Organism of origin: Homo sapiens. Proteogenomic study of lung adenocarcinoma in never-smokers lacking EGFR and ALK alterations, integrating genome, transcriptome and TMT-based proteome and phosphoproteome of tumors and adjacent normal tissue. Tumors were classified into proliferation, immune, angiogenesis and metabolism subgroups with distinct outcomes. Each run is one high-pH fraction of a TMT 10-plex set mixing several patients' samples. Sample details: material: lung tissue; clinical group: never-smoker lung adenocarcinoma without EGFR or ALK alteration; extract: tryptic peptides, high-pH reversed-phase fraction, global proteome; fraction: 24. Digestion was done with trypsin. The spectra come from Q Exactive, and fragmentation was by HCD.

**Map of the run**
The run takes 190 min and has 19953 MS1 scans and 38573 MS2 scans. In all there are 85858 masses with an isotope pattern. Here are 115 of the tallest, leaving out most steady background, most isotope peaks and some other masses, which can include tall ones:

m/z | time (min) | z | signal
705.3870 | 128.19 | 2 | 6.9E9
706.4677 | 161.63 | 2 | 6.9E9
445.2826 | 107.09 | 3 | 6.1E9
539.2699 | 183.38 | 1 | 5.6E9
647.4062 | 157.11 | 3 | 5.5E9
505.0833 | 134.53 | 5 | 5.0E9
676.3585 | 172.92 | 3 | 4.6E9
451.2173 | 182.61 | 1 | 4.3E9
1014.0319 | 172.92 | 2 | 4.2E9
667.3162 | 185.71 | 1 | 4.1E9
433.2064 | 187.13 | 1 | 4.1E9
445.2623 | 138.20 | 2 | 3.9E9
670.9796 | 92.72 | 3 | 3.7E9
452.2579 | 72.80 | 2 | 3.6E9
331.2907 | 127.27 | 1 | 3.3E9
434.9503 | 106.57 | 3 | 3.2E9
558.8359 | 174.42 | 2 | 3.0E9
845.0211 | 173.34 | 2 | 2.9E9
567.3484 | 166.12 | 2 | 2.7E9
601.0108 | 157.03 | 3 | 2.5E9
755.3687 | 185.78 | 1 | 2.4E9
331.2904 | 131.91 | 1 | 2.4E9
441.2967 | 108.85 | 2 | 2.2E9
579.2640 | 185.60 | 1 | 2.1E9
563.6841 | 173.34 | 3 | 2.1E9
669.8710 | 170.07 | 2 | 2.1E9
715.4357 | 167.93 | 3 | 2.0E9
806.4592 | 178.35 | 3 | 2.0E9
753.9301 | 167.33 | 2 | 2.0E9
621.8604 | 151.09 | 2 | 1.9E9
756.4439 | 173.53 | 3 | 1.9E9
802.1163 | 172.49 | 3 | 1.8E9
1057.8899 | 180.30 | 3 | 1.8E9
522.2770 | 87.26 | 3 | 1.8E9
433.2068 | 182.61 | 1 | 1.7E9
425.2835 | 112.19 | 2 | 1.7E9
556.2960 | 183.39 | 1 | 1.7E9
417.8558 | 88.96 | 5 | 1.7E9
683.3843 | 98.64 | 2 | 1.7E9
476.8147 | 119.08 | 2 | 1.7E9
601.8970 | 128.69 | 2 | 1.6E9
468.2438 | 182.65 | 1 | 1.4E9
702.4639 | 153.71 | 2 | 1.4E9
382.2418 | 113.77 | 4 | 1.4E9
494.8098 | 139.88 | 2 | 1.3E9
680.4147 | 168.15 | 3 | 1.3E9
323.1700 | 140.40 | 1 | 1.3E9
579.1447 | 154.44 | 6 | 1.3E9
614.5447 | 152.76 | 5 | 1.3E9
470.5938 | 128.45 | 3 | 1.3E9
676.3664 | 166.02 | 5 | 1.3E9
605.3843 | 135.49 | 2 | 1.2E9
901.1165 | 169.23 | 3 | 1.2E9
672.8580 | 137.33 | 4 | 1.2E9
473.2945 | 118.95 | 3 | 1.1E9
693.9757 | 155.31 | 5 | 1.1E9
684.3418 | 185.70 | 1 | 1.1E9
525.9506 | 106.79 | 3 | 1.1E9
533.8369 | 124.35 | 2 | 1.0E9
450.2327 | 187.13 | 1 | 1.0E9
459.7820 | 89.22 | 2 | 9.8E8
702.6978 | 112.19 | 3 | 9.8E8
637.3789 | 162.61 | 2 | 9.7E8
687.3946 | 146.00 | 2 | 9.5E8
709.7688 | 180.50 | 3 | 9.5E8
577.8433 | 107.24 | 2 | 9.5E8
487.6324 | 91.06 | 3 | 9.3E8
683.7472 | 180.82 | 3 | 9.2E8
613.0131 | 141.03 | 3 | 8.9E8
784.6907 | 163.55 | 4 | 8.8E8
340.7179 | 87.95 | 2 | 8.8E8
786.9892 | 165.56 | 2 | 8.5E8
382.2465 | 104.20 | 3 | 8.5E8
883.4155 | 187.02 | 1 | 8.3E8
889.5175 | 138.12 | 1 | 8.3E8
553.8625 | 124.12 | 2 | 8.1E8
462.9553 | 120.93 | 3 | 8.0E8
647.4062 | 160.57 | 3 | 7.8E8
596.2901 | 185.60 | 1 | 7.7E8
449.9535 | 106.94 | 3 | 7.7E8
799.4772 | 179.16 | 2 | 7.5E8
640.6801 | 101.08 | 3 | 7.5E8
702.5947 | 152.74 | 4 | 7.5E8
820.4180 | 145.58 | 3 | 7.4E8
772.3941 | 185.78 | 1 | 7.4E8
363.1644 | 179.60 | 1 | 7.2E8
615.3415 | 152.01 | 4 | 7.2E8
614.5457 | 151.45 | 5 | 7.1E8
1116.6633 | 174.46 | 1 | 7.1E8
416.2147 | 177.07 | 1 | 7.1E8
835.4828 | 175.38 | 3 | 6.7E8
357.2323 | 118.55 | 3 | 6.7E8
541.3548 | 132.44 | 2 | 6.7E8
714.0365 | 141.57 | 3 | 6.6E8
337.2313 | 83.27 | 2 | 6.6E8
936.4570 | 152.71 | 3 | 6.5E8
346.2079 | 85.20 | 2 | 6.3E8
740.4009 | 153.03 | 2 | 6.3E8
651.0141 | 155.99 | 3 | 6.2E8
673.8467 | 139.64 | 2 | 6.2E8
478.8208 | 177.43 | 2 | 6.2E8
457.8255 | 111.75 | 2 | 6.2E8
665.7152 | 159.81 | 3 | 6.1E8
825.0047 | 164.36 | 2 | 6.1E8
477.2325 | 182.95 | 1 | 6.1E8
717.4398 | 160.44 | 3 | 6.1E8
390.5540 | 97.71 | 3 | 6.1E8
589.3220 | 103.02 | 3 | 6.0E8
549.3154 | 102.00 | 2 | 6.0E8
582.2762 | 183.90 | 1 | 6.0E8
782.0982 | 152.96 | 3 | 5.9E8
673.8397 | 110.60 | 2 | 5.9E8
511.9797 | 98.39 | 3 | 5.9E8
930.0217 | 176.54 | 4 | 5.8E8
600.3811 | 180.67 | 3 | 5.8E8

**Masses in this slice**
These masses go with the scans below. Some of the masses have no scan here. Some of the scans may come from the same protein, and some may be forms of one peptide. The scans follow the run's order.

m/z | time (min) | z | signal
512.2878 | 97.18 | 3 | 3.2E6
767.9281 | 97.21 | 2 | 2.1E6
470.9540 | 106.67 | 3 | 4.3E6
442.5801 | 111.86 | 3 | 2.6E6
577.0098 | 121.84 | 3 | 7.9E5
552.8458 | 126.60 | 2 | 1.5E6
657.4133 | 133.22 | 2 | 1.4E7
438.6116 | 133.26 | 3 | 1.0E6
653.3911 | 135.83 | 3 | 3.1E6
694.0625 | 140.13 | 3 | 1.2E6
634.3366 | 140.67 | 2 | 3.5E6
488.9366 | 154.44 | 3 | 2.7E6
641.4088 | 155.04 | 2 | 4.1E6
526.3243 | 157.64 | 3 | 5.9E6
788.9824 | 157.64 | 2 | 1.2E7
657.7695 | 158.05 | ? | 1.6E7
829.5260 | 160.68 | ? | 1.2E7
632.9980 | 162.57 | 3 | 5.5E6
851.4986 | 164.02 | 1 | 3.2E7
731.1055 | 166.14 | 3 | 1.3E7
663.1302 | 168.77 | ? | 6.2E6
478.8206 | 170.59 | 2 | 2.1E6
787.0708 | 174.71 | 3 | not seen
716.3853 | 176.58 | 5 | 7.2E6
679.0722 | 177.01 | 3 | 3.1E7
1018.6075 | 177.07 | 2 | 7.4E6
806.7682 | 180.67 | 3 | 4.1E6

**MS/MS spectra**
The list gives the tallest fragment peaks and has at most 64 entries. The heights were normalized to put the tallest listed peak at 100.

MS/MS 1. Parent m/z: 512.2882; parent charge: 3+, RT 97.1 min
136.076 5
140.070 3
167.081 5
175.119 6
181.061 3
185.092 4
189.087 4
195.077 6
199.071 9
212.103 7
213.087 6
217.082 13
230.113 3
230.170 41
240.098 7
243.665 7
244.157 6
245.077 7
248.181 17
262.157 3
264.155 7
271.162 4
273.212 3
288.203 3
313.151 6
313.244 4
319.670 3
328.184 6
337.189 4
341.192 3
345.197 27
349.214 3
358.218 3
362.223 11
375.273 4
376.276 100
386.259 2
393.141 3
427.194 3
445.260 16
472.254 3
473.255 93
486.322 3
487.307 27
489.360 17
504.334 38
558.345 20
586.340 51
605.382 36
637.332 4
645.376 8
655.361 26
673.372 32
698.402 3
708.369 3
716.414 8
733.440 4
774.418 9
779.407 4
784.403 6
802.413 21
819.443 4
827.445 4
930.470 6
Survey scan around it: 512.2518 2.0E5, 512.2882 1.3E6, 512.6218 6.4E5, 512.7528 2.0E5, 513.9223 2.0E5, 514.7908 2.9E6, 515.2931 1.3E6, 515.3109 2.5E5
Proposed peptides:
  [+229.1629]-DQLSEQTQK[+229.1629]	confident
Assignments: 376.276 y1; 473.255 b2; 586.340 b3; 230.170 cleaved tag; 504.334 y2; 605.382 y3; 673.372 b4; 345.197 b1; 487.307 y2-NH3; 655.361 b4-H2O; 802.413 b5; 558.345 a3; 445.260 a2; 217.082 int SE; 774.418 a5; 199.071 int SE-H2O; 716.414 y4-NH3; 645.376 a4; 212.103 int QT-H2O; 930.470 b6; 244.157 y2-NH3++; 784.403 b5-H2O; 189.087 int SE-CO; 733.440 y4; 486.322 y2-H2O; 358.218 y4-H2O++; 230.113 int QT

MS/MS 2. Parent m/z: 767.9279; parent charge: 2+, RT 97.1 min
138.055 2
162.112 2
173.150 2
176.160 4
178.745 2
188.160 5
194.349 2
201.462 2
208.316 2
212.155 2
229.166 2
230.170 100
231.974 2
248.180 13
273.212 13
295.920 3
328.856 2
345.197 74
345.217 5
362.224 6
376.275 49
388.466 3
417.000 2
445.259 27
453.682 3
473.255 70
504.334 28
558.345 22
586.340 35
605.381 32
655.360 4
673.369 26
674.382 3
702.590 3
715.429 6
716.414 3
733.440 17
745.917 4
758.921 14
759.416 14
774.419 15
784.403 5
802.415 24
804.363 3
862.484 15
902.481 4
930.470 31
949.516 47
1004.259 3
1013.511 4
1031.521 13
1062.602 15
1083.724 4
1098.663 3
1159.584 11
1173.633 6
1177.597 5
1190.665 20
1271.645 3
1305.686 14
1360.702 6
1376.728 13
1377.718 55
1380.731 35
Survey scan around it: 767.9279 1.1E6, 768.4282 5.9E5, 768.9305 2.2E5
Same neutral mass as scan 1, in a different charge state and at about the same time. The peaks in common include scan 1's b3, b4, b5, b6, y1, y2, y3 and y4.
Proposed peptides:
  [+229.1629]-DQLSEQTQK[+229.1629]	confident
Assignments: 230.170 cleaved tag; 345.197 b1; 473.255 b2; 376.275 y1; 949.516 y6; 586.340 b3; 605.381 y3; 930.470 b6; 504.334 y2; 445.259 a2; 673.369 b4; 802.415 b5; 558.345 a3; 1190.665 y8; 733.440 y4; 862.484 y5; 1062.602 y7; 774.419 a5; 759.416 p-NH3++; 758.921 p-H2O++; 1031.521 b7; 1159.584 b8; 1173.633 y8-NH3; 715.429 y4-H2O; 784.403 b5-H2O; 902.481 a6; 1013.511 b7-H2O; 655.360 b4-H2O; 716.414 y4-NH3

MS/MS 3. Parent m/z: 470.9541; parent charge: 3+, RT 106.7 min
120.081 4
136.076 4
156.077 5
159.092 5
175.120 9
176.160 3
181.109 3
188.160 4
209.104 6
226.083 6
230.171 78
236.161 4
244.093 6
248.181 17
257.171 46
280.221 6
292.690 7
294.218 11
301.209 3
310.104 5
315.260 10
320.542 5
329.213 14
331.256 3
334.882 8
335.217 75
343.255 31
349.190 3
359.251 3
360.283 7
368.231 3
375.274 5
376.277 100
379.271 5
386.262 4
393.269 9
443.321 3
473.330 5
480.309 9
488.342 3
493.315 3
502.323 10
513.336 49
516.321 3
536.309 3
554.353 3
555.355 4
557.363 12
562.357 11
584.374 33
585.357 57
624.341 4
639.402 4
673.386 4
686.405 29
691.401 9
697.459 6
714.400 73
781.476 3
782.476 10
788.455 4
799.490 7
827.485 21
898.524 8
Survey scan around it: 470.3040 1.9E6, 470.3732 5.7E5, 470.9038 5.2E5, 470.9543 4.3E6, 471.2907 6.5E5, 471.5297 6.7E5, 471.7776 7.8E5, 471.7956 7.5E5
Proposed peptides:
  [+229.1629]-LQNELAHK[+229.1629]	confident
Assignments: 376.277 y1; 230.171 cleaved tag; 714.400 b4; 585.357 b3; 513.336 y2; 257.171 y2++; 584.374 y3; 343.255 b1; 686.405 a4; 827.485 b5; 557.363 a3; 315.260 a1; 898.524 b6; 799.490 a5; 292.690 y3++; 226.083 int NE-H2O; 209.104 int AH; 697.459 y4; 244.093 int NE; 181.109 int AH-CO; 443.321 a2; 359.251 y1-NH3

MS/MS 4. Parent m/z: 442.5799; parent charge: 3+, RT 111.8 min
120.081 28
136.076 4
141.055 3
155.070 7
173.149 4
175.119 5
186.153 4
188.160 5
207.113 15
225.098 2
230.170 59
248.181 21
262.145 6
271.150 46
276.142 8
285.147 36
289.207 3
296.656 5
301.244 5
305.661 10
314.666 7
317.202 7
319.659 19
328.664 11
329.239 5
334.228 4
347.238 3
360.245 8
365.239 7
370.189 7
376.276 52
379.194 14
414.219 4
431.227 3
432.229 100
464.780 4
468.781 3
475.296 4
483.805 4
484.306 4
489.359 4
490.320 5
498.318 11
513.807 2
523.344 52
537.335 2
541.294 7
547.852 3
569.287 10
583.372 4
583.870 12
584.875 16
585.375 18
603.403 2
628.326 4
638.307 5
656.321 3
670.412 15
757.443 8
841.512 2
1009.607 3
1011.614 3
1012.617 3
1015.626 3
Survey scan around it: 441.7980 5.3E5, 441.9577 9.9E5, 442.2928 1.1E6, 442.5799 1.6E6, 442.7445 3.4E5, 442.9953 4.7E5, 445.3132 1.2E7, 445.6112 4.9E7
Proposed peptides:
  [+229.1629]-SDHSFFK[+229.1629]	confident
Assignments: 432.229 b2; 230.170 cleaved tag; 523.344 y2; 376.276 y1; 285.147 b3++; 120.081 imm F; 319.659 b4-H2O++; 670.412 y3; 328.664 b4++; 569.287 b3; 276.142 b3-H2O++; 757.443 y4; 317.202 b1; 541.294 a3; 638.307 b4-H2O; 628.326 a4; 414.219 b2-H2O; 656.321 b4; 289.207 a1; 225.098 int HS

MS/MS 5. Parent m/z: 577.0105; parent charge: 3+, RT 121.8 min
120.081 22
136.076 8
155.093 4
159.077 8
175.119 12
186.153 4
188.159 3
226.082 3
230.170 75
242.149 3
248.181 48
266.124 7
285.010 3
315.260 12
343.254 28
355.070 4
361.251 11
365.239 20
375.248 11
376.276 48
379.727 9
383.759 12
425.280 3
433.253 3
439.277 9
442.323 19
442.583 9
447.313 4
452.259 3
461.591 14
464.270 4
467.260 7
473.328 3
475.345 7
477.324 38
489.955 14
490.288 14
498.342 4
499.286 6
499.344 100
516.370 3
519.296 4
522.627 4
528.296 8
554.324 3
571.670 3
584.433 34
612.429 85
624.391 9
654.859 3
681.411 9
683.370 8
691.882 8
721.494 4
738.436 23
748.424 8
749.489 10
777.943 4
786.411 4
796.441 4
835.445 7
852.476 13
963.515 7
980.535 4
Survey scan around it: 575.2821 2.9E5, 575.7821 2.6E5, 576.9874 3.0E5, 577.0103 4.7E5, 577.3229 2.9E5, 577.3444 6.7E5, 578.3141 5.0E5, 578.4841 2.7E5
Proposed peptides:
  [+229.1629]-LVGIHQNGGFTK[+229.1629]	confident
Assignments: 499.344 b3; 612.429 b4; 230.170 cleaved tag; 376.276 y1; 477.324 y2; 584.433 a4; 343.254 b1; 738.436 y5; 120.081 imm F; 442.323 b2; 852.476 y6; 315.260 a1; 375.248 b5++; 749.489 b5; 439.277 b6++; 681.411 y4; 624.391 y3; 963.515 y7-NH3; 835.445 y6-NH3; 266.124 int HQ; 980.535 y7; 721.494 a5

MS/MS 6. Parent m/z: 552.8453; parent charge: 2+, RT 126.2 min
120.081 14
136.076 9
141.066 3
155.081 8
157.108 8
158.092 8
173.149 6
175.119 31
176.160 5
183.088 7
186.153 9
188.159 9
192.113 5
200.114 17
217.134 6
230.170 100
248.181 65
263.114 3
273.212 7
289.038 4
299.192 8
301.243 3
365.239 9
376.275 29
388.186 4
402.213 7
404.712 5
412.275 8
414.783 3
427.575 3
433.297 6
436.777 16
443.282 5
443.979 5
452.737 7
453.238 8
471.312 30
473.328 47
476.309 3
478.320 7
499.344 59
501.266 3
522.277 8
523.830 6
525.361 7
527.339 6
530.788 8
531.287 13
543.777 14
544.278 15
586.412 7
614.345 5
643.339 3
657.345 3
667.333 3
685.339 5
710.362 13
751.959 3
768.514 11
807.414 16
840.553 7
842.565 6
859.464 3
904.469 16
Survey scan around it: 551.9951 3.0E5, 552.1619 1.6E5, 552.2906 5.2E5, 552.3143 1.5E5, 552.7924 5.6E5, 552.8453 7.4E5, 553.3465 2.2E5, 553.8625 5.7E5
Proposed peptides: no peptide assigned

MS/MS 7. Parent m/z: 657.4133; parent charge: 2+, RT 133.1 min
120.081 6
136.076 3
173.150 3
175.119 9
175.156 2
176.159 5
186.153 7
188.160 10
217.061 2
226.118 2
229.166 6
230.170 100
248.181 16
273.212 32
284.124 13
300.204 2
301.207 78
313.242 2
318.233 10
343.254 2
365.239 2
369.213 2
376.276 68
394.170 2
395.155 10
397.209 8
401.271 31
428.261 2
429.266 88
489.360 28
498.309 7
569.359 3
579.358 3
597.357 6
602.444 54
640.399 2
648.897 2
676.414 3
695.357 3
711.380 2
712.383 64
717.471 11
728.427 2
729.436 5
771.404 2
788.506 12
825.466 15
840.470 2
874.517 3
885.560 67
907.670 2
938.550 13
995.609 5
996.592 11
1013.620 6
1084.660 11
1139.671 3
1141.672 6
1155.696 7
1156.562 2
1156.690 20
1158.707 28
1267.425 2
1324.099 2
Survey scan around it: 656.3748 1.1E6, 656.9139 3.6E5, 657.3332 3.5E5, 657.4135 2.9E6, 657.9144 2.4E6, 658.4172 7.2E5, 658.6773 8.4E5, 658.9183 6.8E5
Proposed peptides:
  [+229.1629]-AQPADILK[+229.1629]	tentative
  [+229.1629]-AQAPDILK[+229.1629]	doubtful
Assignments for the leading candidate: 230.170 cleaved tag; 429.266 b2; 301.207 b1; 376.276 y1; 885.560 y6; 712.383 b5; 602.444 y3; 273.212 a1; 401.271 a2; 489.360 y2; 825.466 b6; 938.550 b7; 284.124 int PAD; 788.506 y5; 717.471 y4; 996.592 y7-NH3; 397.209 int PADI; 498.309 y7-H2O++; 597.357 b4; 1013.620 y7; 995.609 y7-H2O; 695.357 b5-NH3; 569.359 a4; 226.118 int QP; 648.897 p-NH3++

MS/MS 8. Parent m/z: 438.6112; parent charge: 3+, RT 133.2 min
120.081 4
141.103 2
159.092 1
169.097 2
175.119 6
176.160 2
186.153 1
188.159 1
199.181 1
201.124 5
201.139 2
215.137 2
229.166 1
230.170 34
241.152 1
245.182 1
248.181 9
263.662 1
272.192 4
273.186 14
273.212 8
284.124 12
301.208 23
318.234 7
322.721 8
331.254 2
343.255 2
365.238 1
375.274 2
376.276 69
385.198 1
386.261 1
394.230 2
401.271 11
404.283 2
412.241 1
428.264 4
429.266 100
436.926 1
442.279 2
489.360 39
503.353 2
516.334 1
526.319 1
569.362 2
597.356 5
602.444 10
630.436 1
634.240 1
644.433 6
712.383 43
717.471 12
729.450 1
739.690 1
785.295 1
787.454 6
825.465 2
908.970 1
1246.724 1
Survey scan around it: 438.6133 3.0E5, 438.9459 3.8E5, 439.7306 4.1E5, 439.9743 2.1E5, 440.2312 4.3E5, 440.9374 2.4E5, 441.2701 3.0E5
Proposed peptides:
  [+229.1629]-AQAPDILK[+229.1629]	leaning
  [+229.1629]-AQPADILK[+229.1629]	doubtful
Assignments for the leading candidate: 429.266 b2; 376.276 y1; 712.383 b5; 489.360 y2; 230.170 cleaved tag; 301.208 b1; 284.124 int APD; 717.471 y4; 401.271 a2; 602.444 y3; 273.212 a1; 597.356 b4; 825.465 b6; 569.362 a4; 141.103 int AP-CO; 169.097 int AP; 412.241 b2-NH3; 245.182 y2++

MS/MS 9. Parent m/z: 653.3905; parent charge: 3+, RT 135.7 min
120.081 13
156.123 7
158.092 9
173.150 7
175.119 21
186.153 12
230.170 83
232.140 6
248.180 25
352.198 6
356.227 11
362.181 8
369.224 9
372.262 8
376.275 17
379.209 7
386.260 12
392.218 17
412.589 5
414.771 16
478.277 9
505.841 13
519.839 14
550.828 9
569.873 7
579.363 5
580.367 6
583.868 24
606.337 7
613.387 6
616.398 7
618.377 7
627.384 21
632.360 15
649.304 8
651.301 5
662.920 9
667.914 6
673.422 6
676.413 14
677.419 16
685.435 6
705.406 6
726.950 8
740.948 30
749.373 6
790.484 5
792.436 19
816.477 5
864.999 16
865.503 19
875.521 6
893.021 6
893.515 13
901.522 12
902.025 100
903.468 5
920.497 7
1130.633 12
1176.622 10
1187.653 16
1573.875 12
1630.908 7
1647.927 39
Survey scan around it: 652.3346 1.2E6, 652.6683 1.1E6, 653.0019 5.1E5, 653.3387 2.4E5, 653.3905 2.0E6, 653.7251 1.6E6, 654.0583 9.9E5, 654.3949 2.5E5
Proposed peptides:
  [+229.1629]-PSK[+229.1629]GPLQSVQVFGR	confident
Assignments: 230.170 cleaved tag; 740.948 b10++; 583.868 b7++; 627.384 b8++; 175.119 y1; 792.436 y7; 414.771 b4++; 1187.653 y11; 519.839 b6++; 120.081 imm F; 1130.633 y10; 386.260 b3++; 158.092 y1-NH3; 478.277 y4; 362.181 y3-NH3; 618.377 b8-H2O++; 920.497 y8; 379.209 y3; 606.337 y5; 705.406 y6; 667.914 b9-H2O++; 232.140 y2; 903.468 y8-NH3; 790.484 b11++; 816.477 y13++

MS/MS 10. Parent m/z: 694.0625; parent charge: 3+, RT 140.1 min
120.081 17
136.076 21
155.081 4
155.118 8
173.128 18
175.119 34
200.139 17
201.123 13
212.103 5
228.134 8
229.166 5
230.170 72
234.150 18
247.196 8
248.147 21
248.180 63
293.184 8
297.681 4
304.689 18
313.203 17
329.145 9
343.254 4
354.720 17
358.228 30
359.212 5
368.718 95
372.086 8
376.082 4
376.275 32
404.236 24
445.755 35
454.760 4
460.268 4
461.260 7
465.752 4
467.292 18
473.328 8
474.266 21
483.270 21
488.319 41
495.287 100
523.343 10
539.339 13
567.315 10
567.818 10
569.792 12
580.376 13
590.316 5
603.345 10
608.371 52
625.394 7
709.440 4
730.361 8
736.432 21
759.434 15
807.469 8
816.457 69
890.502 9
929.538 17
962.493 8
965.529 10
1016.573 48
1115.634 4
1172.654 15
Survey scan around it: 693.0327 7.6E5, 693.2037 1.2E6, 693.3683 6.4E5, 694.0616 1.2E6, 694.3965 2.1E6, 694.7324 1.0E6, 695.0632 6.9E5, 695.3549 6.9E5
Proposed peptides:
  [+229.1629]-QHLQATGVSLGGVDLTVR	confident
Assignments: 495.287 b2; 368.718 b4++; 230.170 cleaved tag; 816.457 y8; 608.371 b3; 1016.573 y10; 488.319 y4; 445.755 b6-H2O++; 175.119 y1; 358.228 b1; 404.236 b5++; 248.147 b2++; 474.266 b7-H2O++; 483.270 b7++; 736.432 b4; 467.292 a2; 173.128 int SL-CO; 304.689 b3++; 929.538 y9; 759.434 y7; 1172.654 y12; 201.123 int SL; 580.376 a3; 567.818 b9-H2O++ isotope; 603.345 y5; 965.529 b7; 567.315 b9-H2O++; 329.145 int GGVD; 890.502 b6-H2O; 807.469 b5; 228.134 int LGG; 454.760 b6++; 1115.634 y11

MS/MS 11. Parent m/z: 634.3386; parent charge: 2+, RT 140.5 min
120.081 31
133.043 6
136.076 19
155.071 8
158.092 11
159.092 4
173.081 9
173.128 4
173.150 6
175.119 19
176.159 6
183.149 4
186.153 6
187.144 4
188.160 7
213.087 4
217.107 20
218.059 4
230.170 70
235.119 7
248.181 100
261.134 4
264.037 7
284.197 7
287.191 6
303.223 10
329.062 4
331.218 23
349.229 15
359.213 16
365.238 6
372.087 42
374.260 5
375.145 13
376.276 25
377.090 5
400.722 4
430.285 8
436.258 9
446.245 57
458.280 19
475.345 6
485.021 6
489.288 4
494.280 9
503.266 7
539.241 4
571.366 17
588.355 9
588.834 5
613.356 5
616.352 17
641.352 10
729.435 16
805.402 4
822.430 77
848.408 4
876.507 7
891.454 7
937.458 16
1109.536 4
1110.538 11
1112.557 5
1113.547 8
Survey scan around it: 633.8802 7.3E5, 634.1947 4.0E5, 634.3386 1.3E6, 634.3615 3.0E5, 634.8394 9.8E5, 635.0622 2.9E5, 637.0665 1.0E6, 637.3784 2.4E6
Proposed peptides:
  [+229.1629]-TN[+0.9840]GILFC[+57.0215]GR	confident
Assignments: 822.430 y7; 230.170 cleaved tag; 446.245 b2; 120.081 imm F; 331.218 b1; 175.119 y1; 616.352 b4; 937.458 y8; 729.435 b5; 375.145 y3-NH3; 158.092 y1-NH3; 303.223 a1; 588.355 a4; 503.266 b3; 876.507 b6; 284.197 int GIL; 133.043 imm C(cam); 805.402 y7-NH3; 539.241 y4

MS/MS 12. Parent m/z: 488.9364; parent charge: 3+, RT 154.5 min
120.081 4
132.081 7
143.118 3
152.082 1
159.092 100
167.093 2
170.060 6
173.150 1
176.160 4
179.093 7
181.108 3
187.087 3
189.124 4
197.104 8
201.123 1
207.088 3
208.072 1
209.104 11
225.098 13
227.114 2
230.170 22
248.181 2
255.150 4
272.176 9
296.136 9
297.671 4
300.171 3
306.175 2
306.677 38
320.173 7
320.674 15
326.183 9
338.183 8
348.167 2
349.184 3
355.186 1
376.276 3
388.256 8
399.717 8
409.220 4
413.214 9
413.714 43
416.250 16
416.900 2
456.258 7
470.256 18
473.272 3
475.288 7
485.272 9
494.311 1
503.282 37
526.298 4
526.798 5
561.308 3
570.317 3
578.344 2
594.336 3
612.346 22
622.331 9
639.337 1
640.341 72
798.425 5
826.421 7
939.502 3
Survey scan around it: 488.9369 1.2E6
Proposed peptides:
  [+229.1629]-WSHWILSHAV	confident
Assignments: 159.092 imm W; 640.341 b3; 413.714 b4++; 503.282 b2; 230.170 cleaved tag; 612.346 a3; 470.256 b5++; 416.250 b1; 320.674 b3++; 225.098 int SH; 209.104 int HA; 622.331 b3-H2O; 326.183 y3; 485.272 b2-H2O; 272.176 int WI-CO; 413.214 y4; 296.136 int SHA; 338.183 int LSH; 197.104 int SH-CO; 388.256 a1; 475.288 a2; 826.421 b4; 320.173 int LSH-H2O; 526.798 b6++; 798.425 a4; 409.220 int LSHA; 189.124 y2; 526.298 y5; 939.502 b5; 570.317 b7++; 207.088 int SH-H2O; 561.308 b7-H2O++; 300.171 int WI; 181.108 int HA-CO; 201.123 int LS

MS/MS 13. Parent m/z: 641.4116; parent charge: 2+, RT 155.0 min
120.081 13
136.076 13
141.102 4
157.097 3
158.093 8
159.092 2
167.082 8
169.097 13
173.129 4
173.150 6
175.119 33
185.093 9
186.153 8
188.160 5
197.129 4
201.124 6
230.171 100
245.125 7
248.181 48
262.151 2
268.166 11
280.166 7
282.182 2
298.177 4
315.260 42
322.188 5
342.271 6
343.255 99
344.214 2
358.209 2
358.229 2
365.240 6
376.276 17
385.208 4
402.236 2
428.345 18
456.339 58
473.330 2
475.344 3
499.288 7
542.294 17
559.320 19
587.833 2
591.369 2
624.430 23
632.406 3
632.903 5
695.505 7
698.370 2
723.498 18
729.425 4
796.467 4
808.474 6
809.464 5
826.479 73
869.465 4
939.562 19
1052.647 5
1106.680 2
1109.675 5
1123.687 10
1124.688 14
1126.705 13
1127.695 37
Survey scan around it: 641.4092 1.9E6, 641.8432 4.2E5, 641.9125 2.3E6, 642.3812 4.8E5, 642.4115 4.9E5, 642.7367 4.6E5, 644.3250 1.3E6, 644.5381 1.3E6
Proposed peptides:
  [+229.1629]-LIPAVPSISR	fairly confident
Assignments: 230.171 cleaved tag; 343.255 b1; 826.479 y8; 456.339 b2; 315.260 a1; 175.119 y1; 624.430 b4; 559.320 y5; 939.562 y9; 428.345 a2; 723.498 b5; 542.294 y5-NH3; 169.097 int PA; 268.166 int PAV; 185.093 int PS; 158.093 y1-NH3; 167.082 int PS-H2O; 245.125 y2-NH3; 280.166 y5++; 695.505 a5; 808.474 y8-H2O; 201.124 int SI; 632.903 p-H2O++ isotope; 298.177 int PSI; 729.425 y7; 385.208 int PSIS; 173.129 int SI-CO; 197.129 int VP; 141.102 int PA-CO; 632.406 p-H2O++; 157.097 int PS-CO; 262.151 y2; 282.182 int IPA; 358.209 y3-NH3

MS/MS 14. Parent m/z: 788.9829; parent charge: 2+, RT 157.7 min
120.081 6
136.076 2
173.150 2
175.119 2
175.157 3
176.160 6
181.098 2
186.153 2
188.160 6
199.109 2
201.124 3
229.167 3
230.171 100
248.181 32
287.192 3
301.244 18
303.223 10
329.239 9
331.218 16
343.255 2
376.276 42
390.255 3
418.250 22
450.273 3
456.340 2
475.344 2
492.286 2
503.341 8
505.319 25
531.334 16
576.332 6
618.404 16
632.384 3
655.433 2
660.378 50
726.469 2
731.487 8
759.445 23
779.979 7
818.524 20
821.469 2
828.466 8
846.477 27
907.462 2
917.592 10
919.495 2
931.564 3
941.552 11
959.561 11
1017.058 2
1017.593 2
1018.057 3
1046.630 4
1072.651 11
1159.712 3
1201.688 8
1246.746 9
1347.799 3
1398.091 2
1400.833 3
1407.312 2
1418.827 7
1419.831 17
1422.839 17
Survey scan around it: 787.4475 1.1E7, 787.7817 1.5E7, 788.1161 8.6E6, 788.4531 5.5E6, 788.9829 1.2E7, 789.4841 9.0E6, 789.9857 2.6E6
Proposed peptides:
  [+229.1629]-TSLEVSLLEK[+229.1629]	confident
Assignments: 230.171 cleaved tag; 660.378 b4; 376.276 y1; 846.477 b6; 505.319 y2; 759.445 b5; 418.250 b2; 818.524 y5; 531.334 b3; 618.404 y3; 331.218 b1; 1072.651 b8; 959.561 b7; 941.552 b7-H2O; 303.223 a1; 917.592 y6; 1246.746 y9; 731.487 y4; 1201.688 b9; 828.466 b6-H2O; 503.341 a3; 779.979 p-H2O++; 1046.630 y7; 201.124 int SL; 632.384 a4; 390.255 a2; 931.564 a7; 1159.712 y8

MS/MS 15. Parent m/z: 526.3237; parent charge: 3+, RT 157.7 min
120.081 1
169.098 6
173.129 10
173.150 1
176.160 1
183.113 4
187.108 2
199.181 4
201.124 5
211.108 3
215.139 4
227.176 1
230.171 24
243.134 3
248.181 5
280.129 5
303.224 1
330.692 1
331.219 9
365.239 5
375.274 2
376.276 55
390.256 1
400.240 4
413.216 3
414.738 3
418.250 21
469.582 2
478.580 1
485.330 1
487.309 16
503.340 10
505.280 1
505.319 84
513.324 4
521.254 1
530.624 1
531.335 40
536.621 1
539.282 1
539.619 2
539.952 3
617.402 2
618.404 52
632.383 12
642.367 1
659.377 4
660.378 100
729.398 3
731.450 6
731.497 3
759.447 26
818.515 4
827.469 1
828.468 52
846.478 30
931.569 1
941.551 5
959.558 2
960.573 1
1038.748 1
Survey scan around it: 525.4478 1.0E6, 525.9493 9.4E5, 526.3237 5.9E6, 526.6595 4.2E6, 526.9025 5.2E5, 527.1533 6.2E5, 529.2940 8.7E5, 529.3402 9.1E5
Same neutral mass as scan 14, at another charge and at about the same time. The peaks in common include that scan's b4, b5, b6, b7, y1, y2, y3 and y5.
Proposed peptides:
  [+229.1629]-TSLEVSLLEK[+229.1629]	confident
Assignments: 660.378 b4; 505.319 y2; 376.276 y1; 618.404 y3; 828.468 b6-H2O; 531.335 b3; 846.478 b6; 759.447 b5; 230.171 cleaved tag; 418.250 b2; 487.309 y2-H2O; 632.383 a4; 503.340 a3; 173.129 int SL-CO; 331.219 b1; 169.098 int VS-H2O; 731.450 a5; 941.551 b7-H2O; 201.124 int SL; 400.240 b2-H2O; 183.113 int SL-H2O; 215.139 int LE-CO; 199.181 int LL-CO; 513.324 b3-H2O; 818.515 y5; 243.134 int LE; 187.108 int VS; 959.558 b7; 642.367 b4-H2O; 390.256 a2; 227.176 int LL; 303.224 a1; 931.569 a7

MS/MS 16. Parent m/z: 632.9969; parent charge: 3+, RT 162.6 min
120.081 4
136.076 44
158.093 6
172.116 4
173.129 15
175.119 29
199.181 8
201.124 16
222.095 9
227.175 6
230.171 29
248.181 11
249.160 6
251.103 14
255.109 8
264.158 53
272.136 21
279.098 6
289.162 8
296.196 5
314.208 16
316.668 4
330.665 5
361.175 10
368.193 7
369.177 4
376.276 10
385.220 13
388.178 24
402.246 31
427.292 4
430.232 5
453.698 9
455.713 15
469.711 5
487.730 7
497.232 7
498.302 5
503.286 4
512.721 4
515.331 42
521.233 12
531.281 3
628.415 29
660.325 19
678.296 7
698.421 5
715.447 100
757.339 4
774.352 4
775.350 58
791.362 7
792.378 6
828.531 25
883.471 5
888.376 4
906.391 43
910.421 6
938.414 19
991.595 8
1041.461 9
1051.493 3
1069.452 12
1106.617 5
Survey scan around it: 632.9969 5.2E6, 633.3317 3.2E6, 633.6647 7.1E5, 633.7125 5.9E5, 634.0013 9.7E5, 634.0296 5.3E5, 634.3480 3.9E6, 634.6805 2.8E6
Proposed peptides:
  [+229.1629]-MPCTEDYLSLILNR	confident
Assignments: 715.447 y6; 136.076 imm Y; 906.391 b6; 515.331 y4; 402.246 y3; 230.171 cleaved tag; 628.415 y5; 175.119 y1; 828.531 y7; 272.136 y2-NH3; 201.124 int LS; 314.208 int LSL; 173.129 int LS-CO; 251.103 int DY-CO; 385.220 y3-NH3; 1069.452 b7; 1041.461 a7; 199.181 int LI-CO; 991.595 y8; 289.162 y2; 791.362 b5; 158.093 y1-NH3; 279.098 int DY; 227.175 int LI; 296.196 int LSL-H2O; 498.302 y4-NH3; 698.421 y6-NH3; 1106.617 y9; 427.292 int LSLI; 888.376 b6-H2O

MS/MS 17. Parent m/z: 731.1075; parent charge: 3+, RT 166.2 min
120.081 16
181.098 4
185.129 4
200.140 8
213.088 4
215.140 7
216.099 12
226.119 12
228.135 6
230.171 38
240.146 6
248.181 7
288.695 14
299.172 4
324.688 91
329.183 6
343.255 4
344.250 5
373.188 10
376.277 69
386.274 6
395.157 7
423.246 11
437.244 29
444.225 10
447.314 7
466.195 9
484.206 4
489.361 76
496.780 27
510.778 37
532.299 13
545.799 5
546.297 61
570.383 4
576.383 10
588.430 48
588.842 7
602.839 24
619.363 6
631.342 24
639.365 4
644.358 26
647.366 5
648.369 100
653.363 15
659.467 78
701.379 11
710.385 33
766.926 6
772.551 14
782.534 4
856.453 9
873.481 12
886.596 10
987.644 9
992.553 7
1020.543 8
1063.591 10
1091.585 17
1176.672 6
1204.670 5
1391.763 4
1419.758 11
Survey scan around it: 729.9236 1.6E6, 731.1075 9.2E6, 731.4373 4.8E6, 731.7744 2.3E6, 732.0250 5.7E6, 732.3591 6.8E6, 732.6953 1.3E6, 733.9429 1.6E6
Proposed peptides:
  [+229.1629]-RFDPQFALTNIAVLK[+229.1629]	confident
Assignments: 648.369 b3; 324.688 b3++; 659.467 y4; 489.361 y2; 376.277 y1; 546.297 b7++; 588.430 y3; 230.171 cleaved tag; 510.778 b6++; 710.385 b10++; 437.244 b5++; 644.358 b9-H2O++; 602.839 b8++; 631.342 b3-NH3; 1091.585 b7; 120.081 imm F; 653.363 b9++; 772.551 y5; 216.099 int TN; 226.119 int PQ; 873.481 b5; 701.379 b10-H2O++; 1419.758 b10; 886.596 y6; 373.188 int PQF; 1063.591 a7; 444.225 int PQFA; 856.453 b5-NH3; 987.644 y7; 1020.543 b6; 200.140 int NI-CO; 215.140 int LT; 992.553 a6; 228.135 int NI; 766.926 b11++; 329.183 int LTN; 1176.672 a8; 386.274 b1; 1204.670 b8; 213.088 int DP; 299.172 int NIA; 185.129 int AL; 1391.763 a10

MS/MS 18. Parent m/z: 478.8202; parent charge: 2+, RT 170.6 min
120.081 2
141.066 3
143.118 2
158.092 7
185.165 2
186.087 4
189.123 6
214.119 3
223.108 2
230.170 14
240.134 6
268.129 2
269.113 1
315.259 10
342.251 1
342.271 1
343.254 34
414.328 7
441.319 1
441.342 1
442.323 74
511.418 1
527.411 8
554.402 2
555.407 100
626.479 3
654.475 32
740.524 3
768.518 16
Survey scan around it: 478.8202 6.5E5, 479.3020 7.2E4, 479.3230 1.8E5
Proposed peptides:
  [+229.1629]-LVLVNAV	fairly confident
Assignments: 555.407 b3; 442.323 b2; 343.254 b1; 654.475 b4; 768.518 b5; 230.170 cleaved tag; 315.259 a1; 527.411 a3; 414.328 a2; 158.092 int NA-CO; 189.123 y2; 186.087 int NA; 626.479 a4; 214.119 int VN; 740.524 a5

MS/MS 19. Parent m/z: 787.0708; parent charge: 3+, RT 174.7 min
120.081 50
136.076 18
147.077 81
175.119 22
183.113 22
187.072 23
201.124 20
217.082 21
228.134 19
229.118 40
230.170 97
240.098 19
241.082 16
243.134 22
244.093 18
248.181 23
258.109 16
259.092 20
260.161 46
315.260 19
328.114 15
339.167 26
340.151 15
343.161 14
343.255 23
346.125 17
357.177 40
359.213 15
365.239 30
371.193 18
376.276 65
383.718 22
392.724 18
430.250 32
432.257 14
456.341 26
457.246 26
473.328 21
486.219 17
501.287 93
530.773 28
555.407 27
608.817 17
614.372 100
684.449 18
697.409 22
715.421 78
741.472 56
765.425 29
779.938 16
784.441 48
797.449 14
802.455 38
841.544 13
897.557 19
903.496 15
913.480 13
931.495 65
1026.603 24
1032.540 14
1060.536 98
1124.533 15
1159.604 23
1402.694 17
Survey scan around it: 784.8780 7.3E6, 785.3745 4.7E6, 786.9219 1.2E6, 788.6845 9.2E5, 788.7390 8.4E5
Proposed peptides:
  [+229.1629]-EAALTSEEVGADLEQVEVLQ	confident
Assignments: 614.372 b4; 1060.536 b8; 230.170 cleaved tag; 501.287 b3; 147.077 y1; 715.421 b5; 931.495 b7; 784.441 b6-H2O; 260.161 y2; 229.118 int EV; 357.177 int EQV; 802.455 b6; 430.250 b2; 339.167 int EQV-H2O; 187.072 int AD; 1159.604 b9; 243.134 y2-NH3; 697.409 b5-H2O; 217.082 int SE; 259.092 int EE; 201.124 int EV-CO; 228.134 int QV; 240.098 int EQ-H2O; 371.193 int LEQ; 244.093 int GAD; 486.219 int DLEQ; 1402.694 b12; 346.125 int SEE; 241.082 int EE-H2O; 258.109 int EQ; 359.213 b1; 903.496 a7; 328.114 int SEE-H2O; 343.161 int VGAD; 1032.540 a8; 913.480 b7-H2O

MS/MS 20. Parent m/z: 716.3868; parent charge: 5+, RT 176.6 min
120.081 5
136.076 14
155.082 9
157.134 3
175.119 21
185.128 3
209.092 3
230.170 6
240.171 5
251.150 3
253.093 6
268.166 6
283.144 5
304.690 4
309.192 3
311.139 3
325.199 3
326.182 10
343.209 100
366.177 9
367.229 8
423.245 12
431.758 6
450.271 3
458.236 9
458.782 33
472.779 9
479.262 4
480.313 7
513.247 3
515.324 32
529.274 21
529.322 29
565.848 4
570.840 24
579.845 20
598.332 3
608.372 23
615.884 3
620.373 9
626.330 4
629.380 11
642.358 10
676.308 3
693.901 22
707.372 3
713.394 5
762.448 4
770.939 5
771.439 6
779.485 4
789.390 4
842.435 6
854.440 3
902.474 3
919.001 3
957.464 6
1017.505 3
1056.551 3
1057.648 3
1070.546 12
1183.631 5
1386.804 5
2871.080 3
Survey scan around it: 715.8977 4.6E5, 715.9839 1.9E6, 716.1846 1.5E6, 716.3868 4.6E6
Proposed peptides:
  [+229.1629]-HLQPGMVLTVEP[+15.9949]GIYFIDHLLDEALADPAR via the M+2 peak	tentative
  [+229.1629]-HLQPGM[+15.9949]VLTVEPGIYFIDHLLDEALADPAR via the M+2 peak	doubtful
Assignments for the leading candidate: 343.209 y3; 608.372 b3; 175.119 y1; 529.274 y5; 136.076 imm Y; 1070.546 y10; 326.182 y3-NH3; 642.358 y6; 458.236 y4; 366.177 int IDH; 155.082 int PG; 367.229 b1; 480.313 b2; 253.093 int DH; 842.435 y8; 957.464 y9; 230.170 cleaved tag; 283.144 int YF-CO; 713.394 y7; 120.081 imm F; 1183.631 y11; 762.448 b5; 479.262 int IDHL; 304.690 b3++; 513.247 int FIDH; 311.139 int YF; 157.134 int AL-CO; 251.150 int HL; 707.372 int P[+15.9949]GIYFI; 325.199 y3-H2O; 185.128 int AL

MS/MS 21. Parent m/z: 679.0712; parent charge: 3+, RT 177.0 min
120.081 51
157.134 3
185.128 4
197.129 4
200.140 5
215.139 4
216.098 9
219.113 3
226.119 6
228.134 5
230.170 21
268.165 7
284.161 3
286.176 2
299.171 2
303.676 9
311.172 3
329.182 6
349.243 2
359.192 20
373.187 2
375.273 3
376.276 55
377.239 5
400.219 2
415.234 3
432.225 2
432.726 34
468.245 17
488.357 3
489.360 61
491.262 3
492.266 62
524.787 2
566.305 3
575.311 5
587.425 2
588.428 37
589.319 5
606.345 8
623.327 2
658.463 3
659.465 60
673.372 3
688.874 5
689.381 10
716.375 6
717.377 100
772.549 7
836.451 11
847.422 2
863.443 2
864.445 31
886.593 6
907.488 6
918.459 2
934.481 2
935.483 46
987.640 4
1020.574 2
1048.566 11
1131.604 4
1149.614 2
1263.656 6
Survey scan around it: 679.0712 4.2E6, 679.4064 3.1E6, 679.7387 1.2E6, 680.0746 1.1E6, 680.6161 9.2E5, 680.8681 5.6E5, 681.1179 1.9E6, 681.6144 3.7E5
Relative to scan 17, this peptide measures about 156.11 Da lighter. Shared peaks include that scan's y1, y2, y3, y4, y5, y6 and y7. Moved by the same mass: scan 17's b3 to 492.266 (b2 here), b5 to 717.377 (b4 here), b6 to 864.445 (b5 here), b7 to 935.483 (b6 here), b8 to 1048.566 (b7 here).
Proposed peptides:
  [+229.1629]-FDPQFALTNIAVLK[+229.1629]	confident
Assignments: 717.377 b4; 492.266 b2; 489.360 y2; 659.465 y4; 376.276 y1; 120.081 imm F; 935.483 b6; 588.428 y3; 864.445 b5; 230.170 cleaved tag; 1048.566 b7; 836.451 a5; 689.381 a4; 216.098 int TN; 268.165 int ALT-H2O; 772.549 y5; 907.488 a6; 329.182 int LTN; 886.593 y6; 226.119 int PQ; 1263.656 b9; 377.239 b1; 589.319 b3; 200.140 int NI-CO; 228.134 int NI; 197.129 int LT-H2O; 1131.604 b8-H2O; 185.128 int AL; 987.640 y7; 215.139 int LT; 219.113 int FA; 311.172 int LTN-H2O; 157.134 int AL-CO; 918.459 b6-NH3; 299.171 int NIA; 1149.614 b8; 847.422 b5-NH3; 1020.574 a7; 400.219 int ALTN; 373.187 int PQF; 286.176 int ALT; 349.243 a1

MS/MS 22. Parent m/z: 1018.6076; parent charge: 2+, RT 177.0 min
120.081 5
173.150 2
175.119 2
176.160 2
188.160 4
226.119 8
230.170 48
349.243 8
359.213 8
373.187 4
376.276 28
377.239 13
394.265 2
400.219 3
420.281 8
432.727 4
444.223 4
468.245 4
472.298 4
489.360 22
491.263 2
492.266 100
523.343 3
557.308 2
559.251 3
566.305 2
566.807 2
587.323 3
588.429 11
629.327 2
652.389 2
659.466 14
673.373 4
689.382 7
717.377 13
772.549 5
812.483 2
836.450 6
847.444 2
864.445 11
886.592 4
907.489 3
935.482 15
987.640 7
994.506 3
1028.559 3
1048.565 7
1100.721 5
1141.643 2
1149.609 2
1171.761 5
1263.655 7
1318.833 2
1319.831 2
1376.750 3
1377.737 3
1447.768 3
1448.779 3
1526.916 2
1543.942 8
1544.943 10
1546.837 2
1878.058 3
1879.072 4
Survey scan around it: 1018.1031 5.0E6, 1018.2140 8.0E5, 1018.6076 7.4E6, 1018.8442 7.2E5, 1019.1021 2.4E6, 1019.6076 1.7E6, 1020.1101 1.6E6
Proposed peptides:
  [+229.1629]-FDPQFALTNIAVLK[+229.1629] via the M+1 peak	confident
Assignments: 492.266 b2; 230.170 cleaved tag; 376.276 y1; 489.360 y2; 935.482 b6; 659.466 y4; 377.239 b1; 717.377 b4; 588.429 y3; 864.445 b5; 1544.943 y12 isotope; 1543.942 y12; 349.243 a1; 226.119 int PQ; 1048.565 b7; 1263.655 b9; 987.640 y7; 689.382 a4; 836.450 a5; 1100.721 y8; 120.081 imm F; 772.549 y5; 1171.761 y9; 886.592 y6; 444.223 int PQFA; 373.187 int PQF; 1448.779 b11 isotope; 1376.750 b10; 1447.768 b11; 907.489 a6; 400.219 int ALTN; 1319.831 y10 isotope; 1546.837 b12; 1149.609 b8; 557.308 int PQFAL; 1526.916 y12-NH3; 1318.833 y10

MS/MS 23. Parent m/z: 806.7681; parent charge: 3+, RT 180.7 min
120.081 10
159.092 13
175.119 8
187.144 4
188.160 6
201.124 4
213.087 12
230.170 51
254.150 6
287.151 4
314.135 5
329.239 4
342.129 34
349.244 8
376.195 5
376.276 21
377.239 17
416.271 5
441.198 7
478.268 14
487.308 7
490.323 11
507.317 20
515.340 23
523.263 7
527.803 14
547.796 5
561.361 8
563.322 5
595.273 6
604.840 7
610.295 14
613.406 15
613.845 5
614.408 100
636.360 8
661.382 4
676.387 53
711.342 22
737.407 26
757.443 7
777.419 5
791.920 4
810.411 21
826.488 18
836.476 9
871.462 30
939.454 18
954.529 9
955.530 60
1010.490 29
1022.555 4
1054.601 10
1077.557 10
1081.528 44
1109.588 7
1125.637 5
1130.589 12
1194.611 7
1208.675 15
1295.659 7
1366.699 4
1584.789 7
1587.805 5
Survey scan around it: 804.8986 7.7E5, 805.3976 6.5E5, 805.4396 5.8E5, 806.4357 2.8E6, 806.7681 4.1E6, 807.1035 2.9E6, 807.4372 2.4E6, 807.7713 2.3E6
Proposed peptides:
  [+229.1629]-FLADFRDLTSWVTEMK[+229.1629] via the M+1 peak	confident
Assignments: 676.387 b4; 230.170 cleaved tag; 871.462 y12++; 737.407 y4; 376.276 y1; 507.317 y2; 377.239 b1; 159.092 imm W; 490.323 b2; 120.081 imm F; 1077.557 b7-NH3; 836.476 y5; 561.361 b3; 636.360 y3; 349.244 a1; 1109.588 y7; 547.796 b7++; 1022.555 y6

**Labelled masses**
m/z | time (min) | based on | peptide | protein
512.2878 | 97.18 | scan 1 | [+229.1629]-DQLSEQTQK[+229.1629] | UACA
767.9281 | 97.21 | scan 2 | [+229.1629]-DQLSEQTQK[+229.1629] | UACA
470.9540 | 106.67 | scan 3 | [+229.1629]-LQNELAHK[+229.1629] | UACA
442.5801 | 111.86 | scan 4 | [+229.1629]-SDHSFFK[+229.1629] | HLA-DQA1 (or a close relative)
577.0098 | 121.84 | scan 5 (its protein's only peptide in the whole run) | [+229.1629]-LVGIHQNGGFTK[+229.1629] | WLS (rests on one peptide)
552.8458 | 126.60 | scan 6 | no label | -
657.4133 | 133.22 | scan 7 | [+229.1629]-AQPADILK[+229.1629] (only a guess) | -
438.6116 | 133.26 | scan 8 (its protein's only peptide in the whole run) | [+229.1629]-AQAPDILK[+229.1629] (uncertain) | SLC34A3, if the peptide is right (rests on one peptide)
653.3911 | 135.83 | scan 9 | [+229.1629]-PSK[+229.1629]GPLQSVQVFGR | RPS16
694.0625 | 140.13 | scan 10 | [+229.1629]-QHLQATGVSLGGVDLTVR | CUL3
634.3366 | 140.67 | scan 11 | [+229.1629]-TN[+0.9840]GILFC[+57.0215]GR | SERPINB6
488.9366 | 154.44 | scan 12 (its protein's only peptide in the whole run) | [+229.1629]-WSHWILSHAV | ASL (rests on one peptide)
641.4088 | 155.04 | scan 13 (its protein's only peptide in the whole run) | [+229.1629]-LIPAVPSISR | CYP4X1 (rests on one peptide)
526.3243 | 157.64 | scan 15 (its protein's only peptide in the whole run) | [+229.1629]-TSLEVSLLEK[+229.1629] | PSMG1 (rests on one peptide)
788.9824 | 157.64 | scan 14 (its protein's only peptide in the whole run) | [+229.1629]-TSLEVSLLEK[+229.1629] | PSMG1 (rests on one peptide)
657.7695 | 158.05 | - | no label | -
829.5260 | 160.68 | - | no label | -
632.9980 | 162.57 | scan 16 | [+229.1629]-MPCTEDYLSLILNR | ALB of Bos taurus, a contaminant
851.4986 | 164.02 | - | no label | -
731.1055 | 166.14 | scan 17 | [+229.1629]-RFDPQFALTNIAVLK[+229.1629] | HLA-DQA1
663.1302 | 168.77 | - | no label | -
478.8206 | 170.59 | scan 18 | [+229.1629]-LVLVNAV | SERPINB6 (or a close relative)
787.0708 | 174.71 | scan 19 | [+229.1629]-EAALTSEEVGADLEQVEVLQ | SPTAN1
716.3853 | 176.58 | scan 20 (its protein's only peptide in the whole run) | [+229.1629]-HLQPGMVLTVEP[+15.9949]GIYFIDHLLDEALADPAR via the M+2 peak (site uncertain) | PEPD (rests on one peptide)
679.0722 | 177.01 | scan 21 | [+229.1629]-FDPQFALTNIAVLK[+229.1629] | HLA-DQA1
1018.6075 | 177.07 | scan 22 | [+229.1629]-FDPQFALTNIAVLK[+229.1629] via the M+1 peak | HLA-DQA1
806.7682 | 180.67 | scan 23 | [+229.1629]-FLADFRDLTSWVTEMK[+229.1629] via the M+1 peak | SPTAN1

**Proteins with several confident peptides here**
- Scans 1, 2 and 3: 2 peptides of Uveal autoantigen with coiled-coil domains and ankyrin repeats (UACA, Q9BZF9). These scans cover residues 463-470 and 1007-1015 of its 1416 residues.
- Scans 4, 17, 21 and 22: 3 peptides of HLA class II histocompatibility antigen, DQ alpha 1 chain (HLA-DQA1, P01909). These scans cover residues 78-92 and 166-172 of its 254 residues. 1 of the peptides could also come from a close relative.
- Scans 11 and 18: 2 peptides of Serpin B6 (SERPINB6, P35237). These scans cover residues 161-167 and 364-372 of its 376 residues. 1 of the peptides could also come from a close relative.
- Scans 19 and 23: 2 peptides of Spectrin alpha chain, non-erythrocytic 1 (SPTAN1, Q13813). These scans cover residues 366-381 and 1111-1130 of its 2472 residues.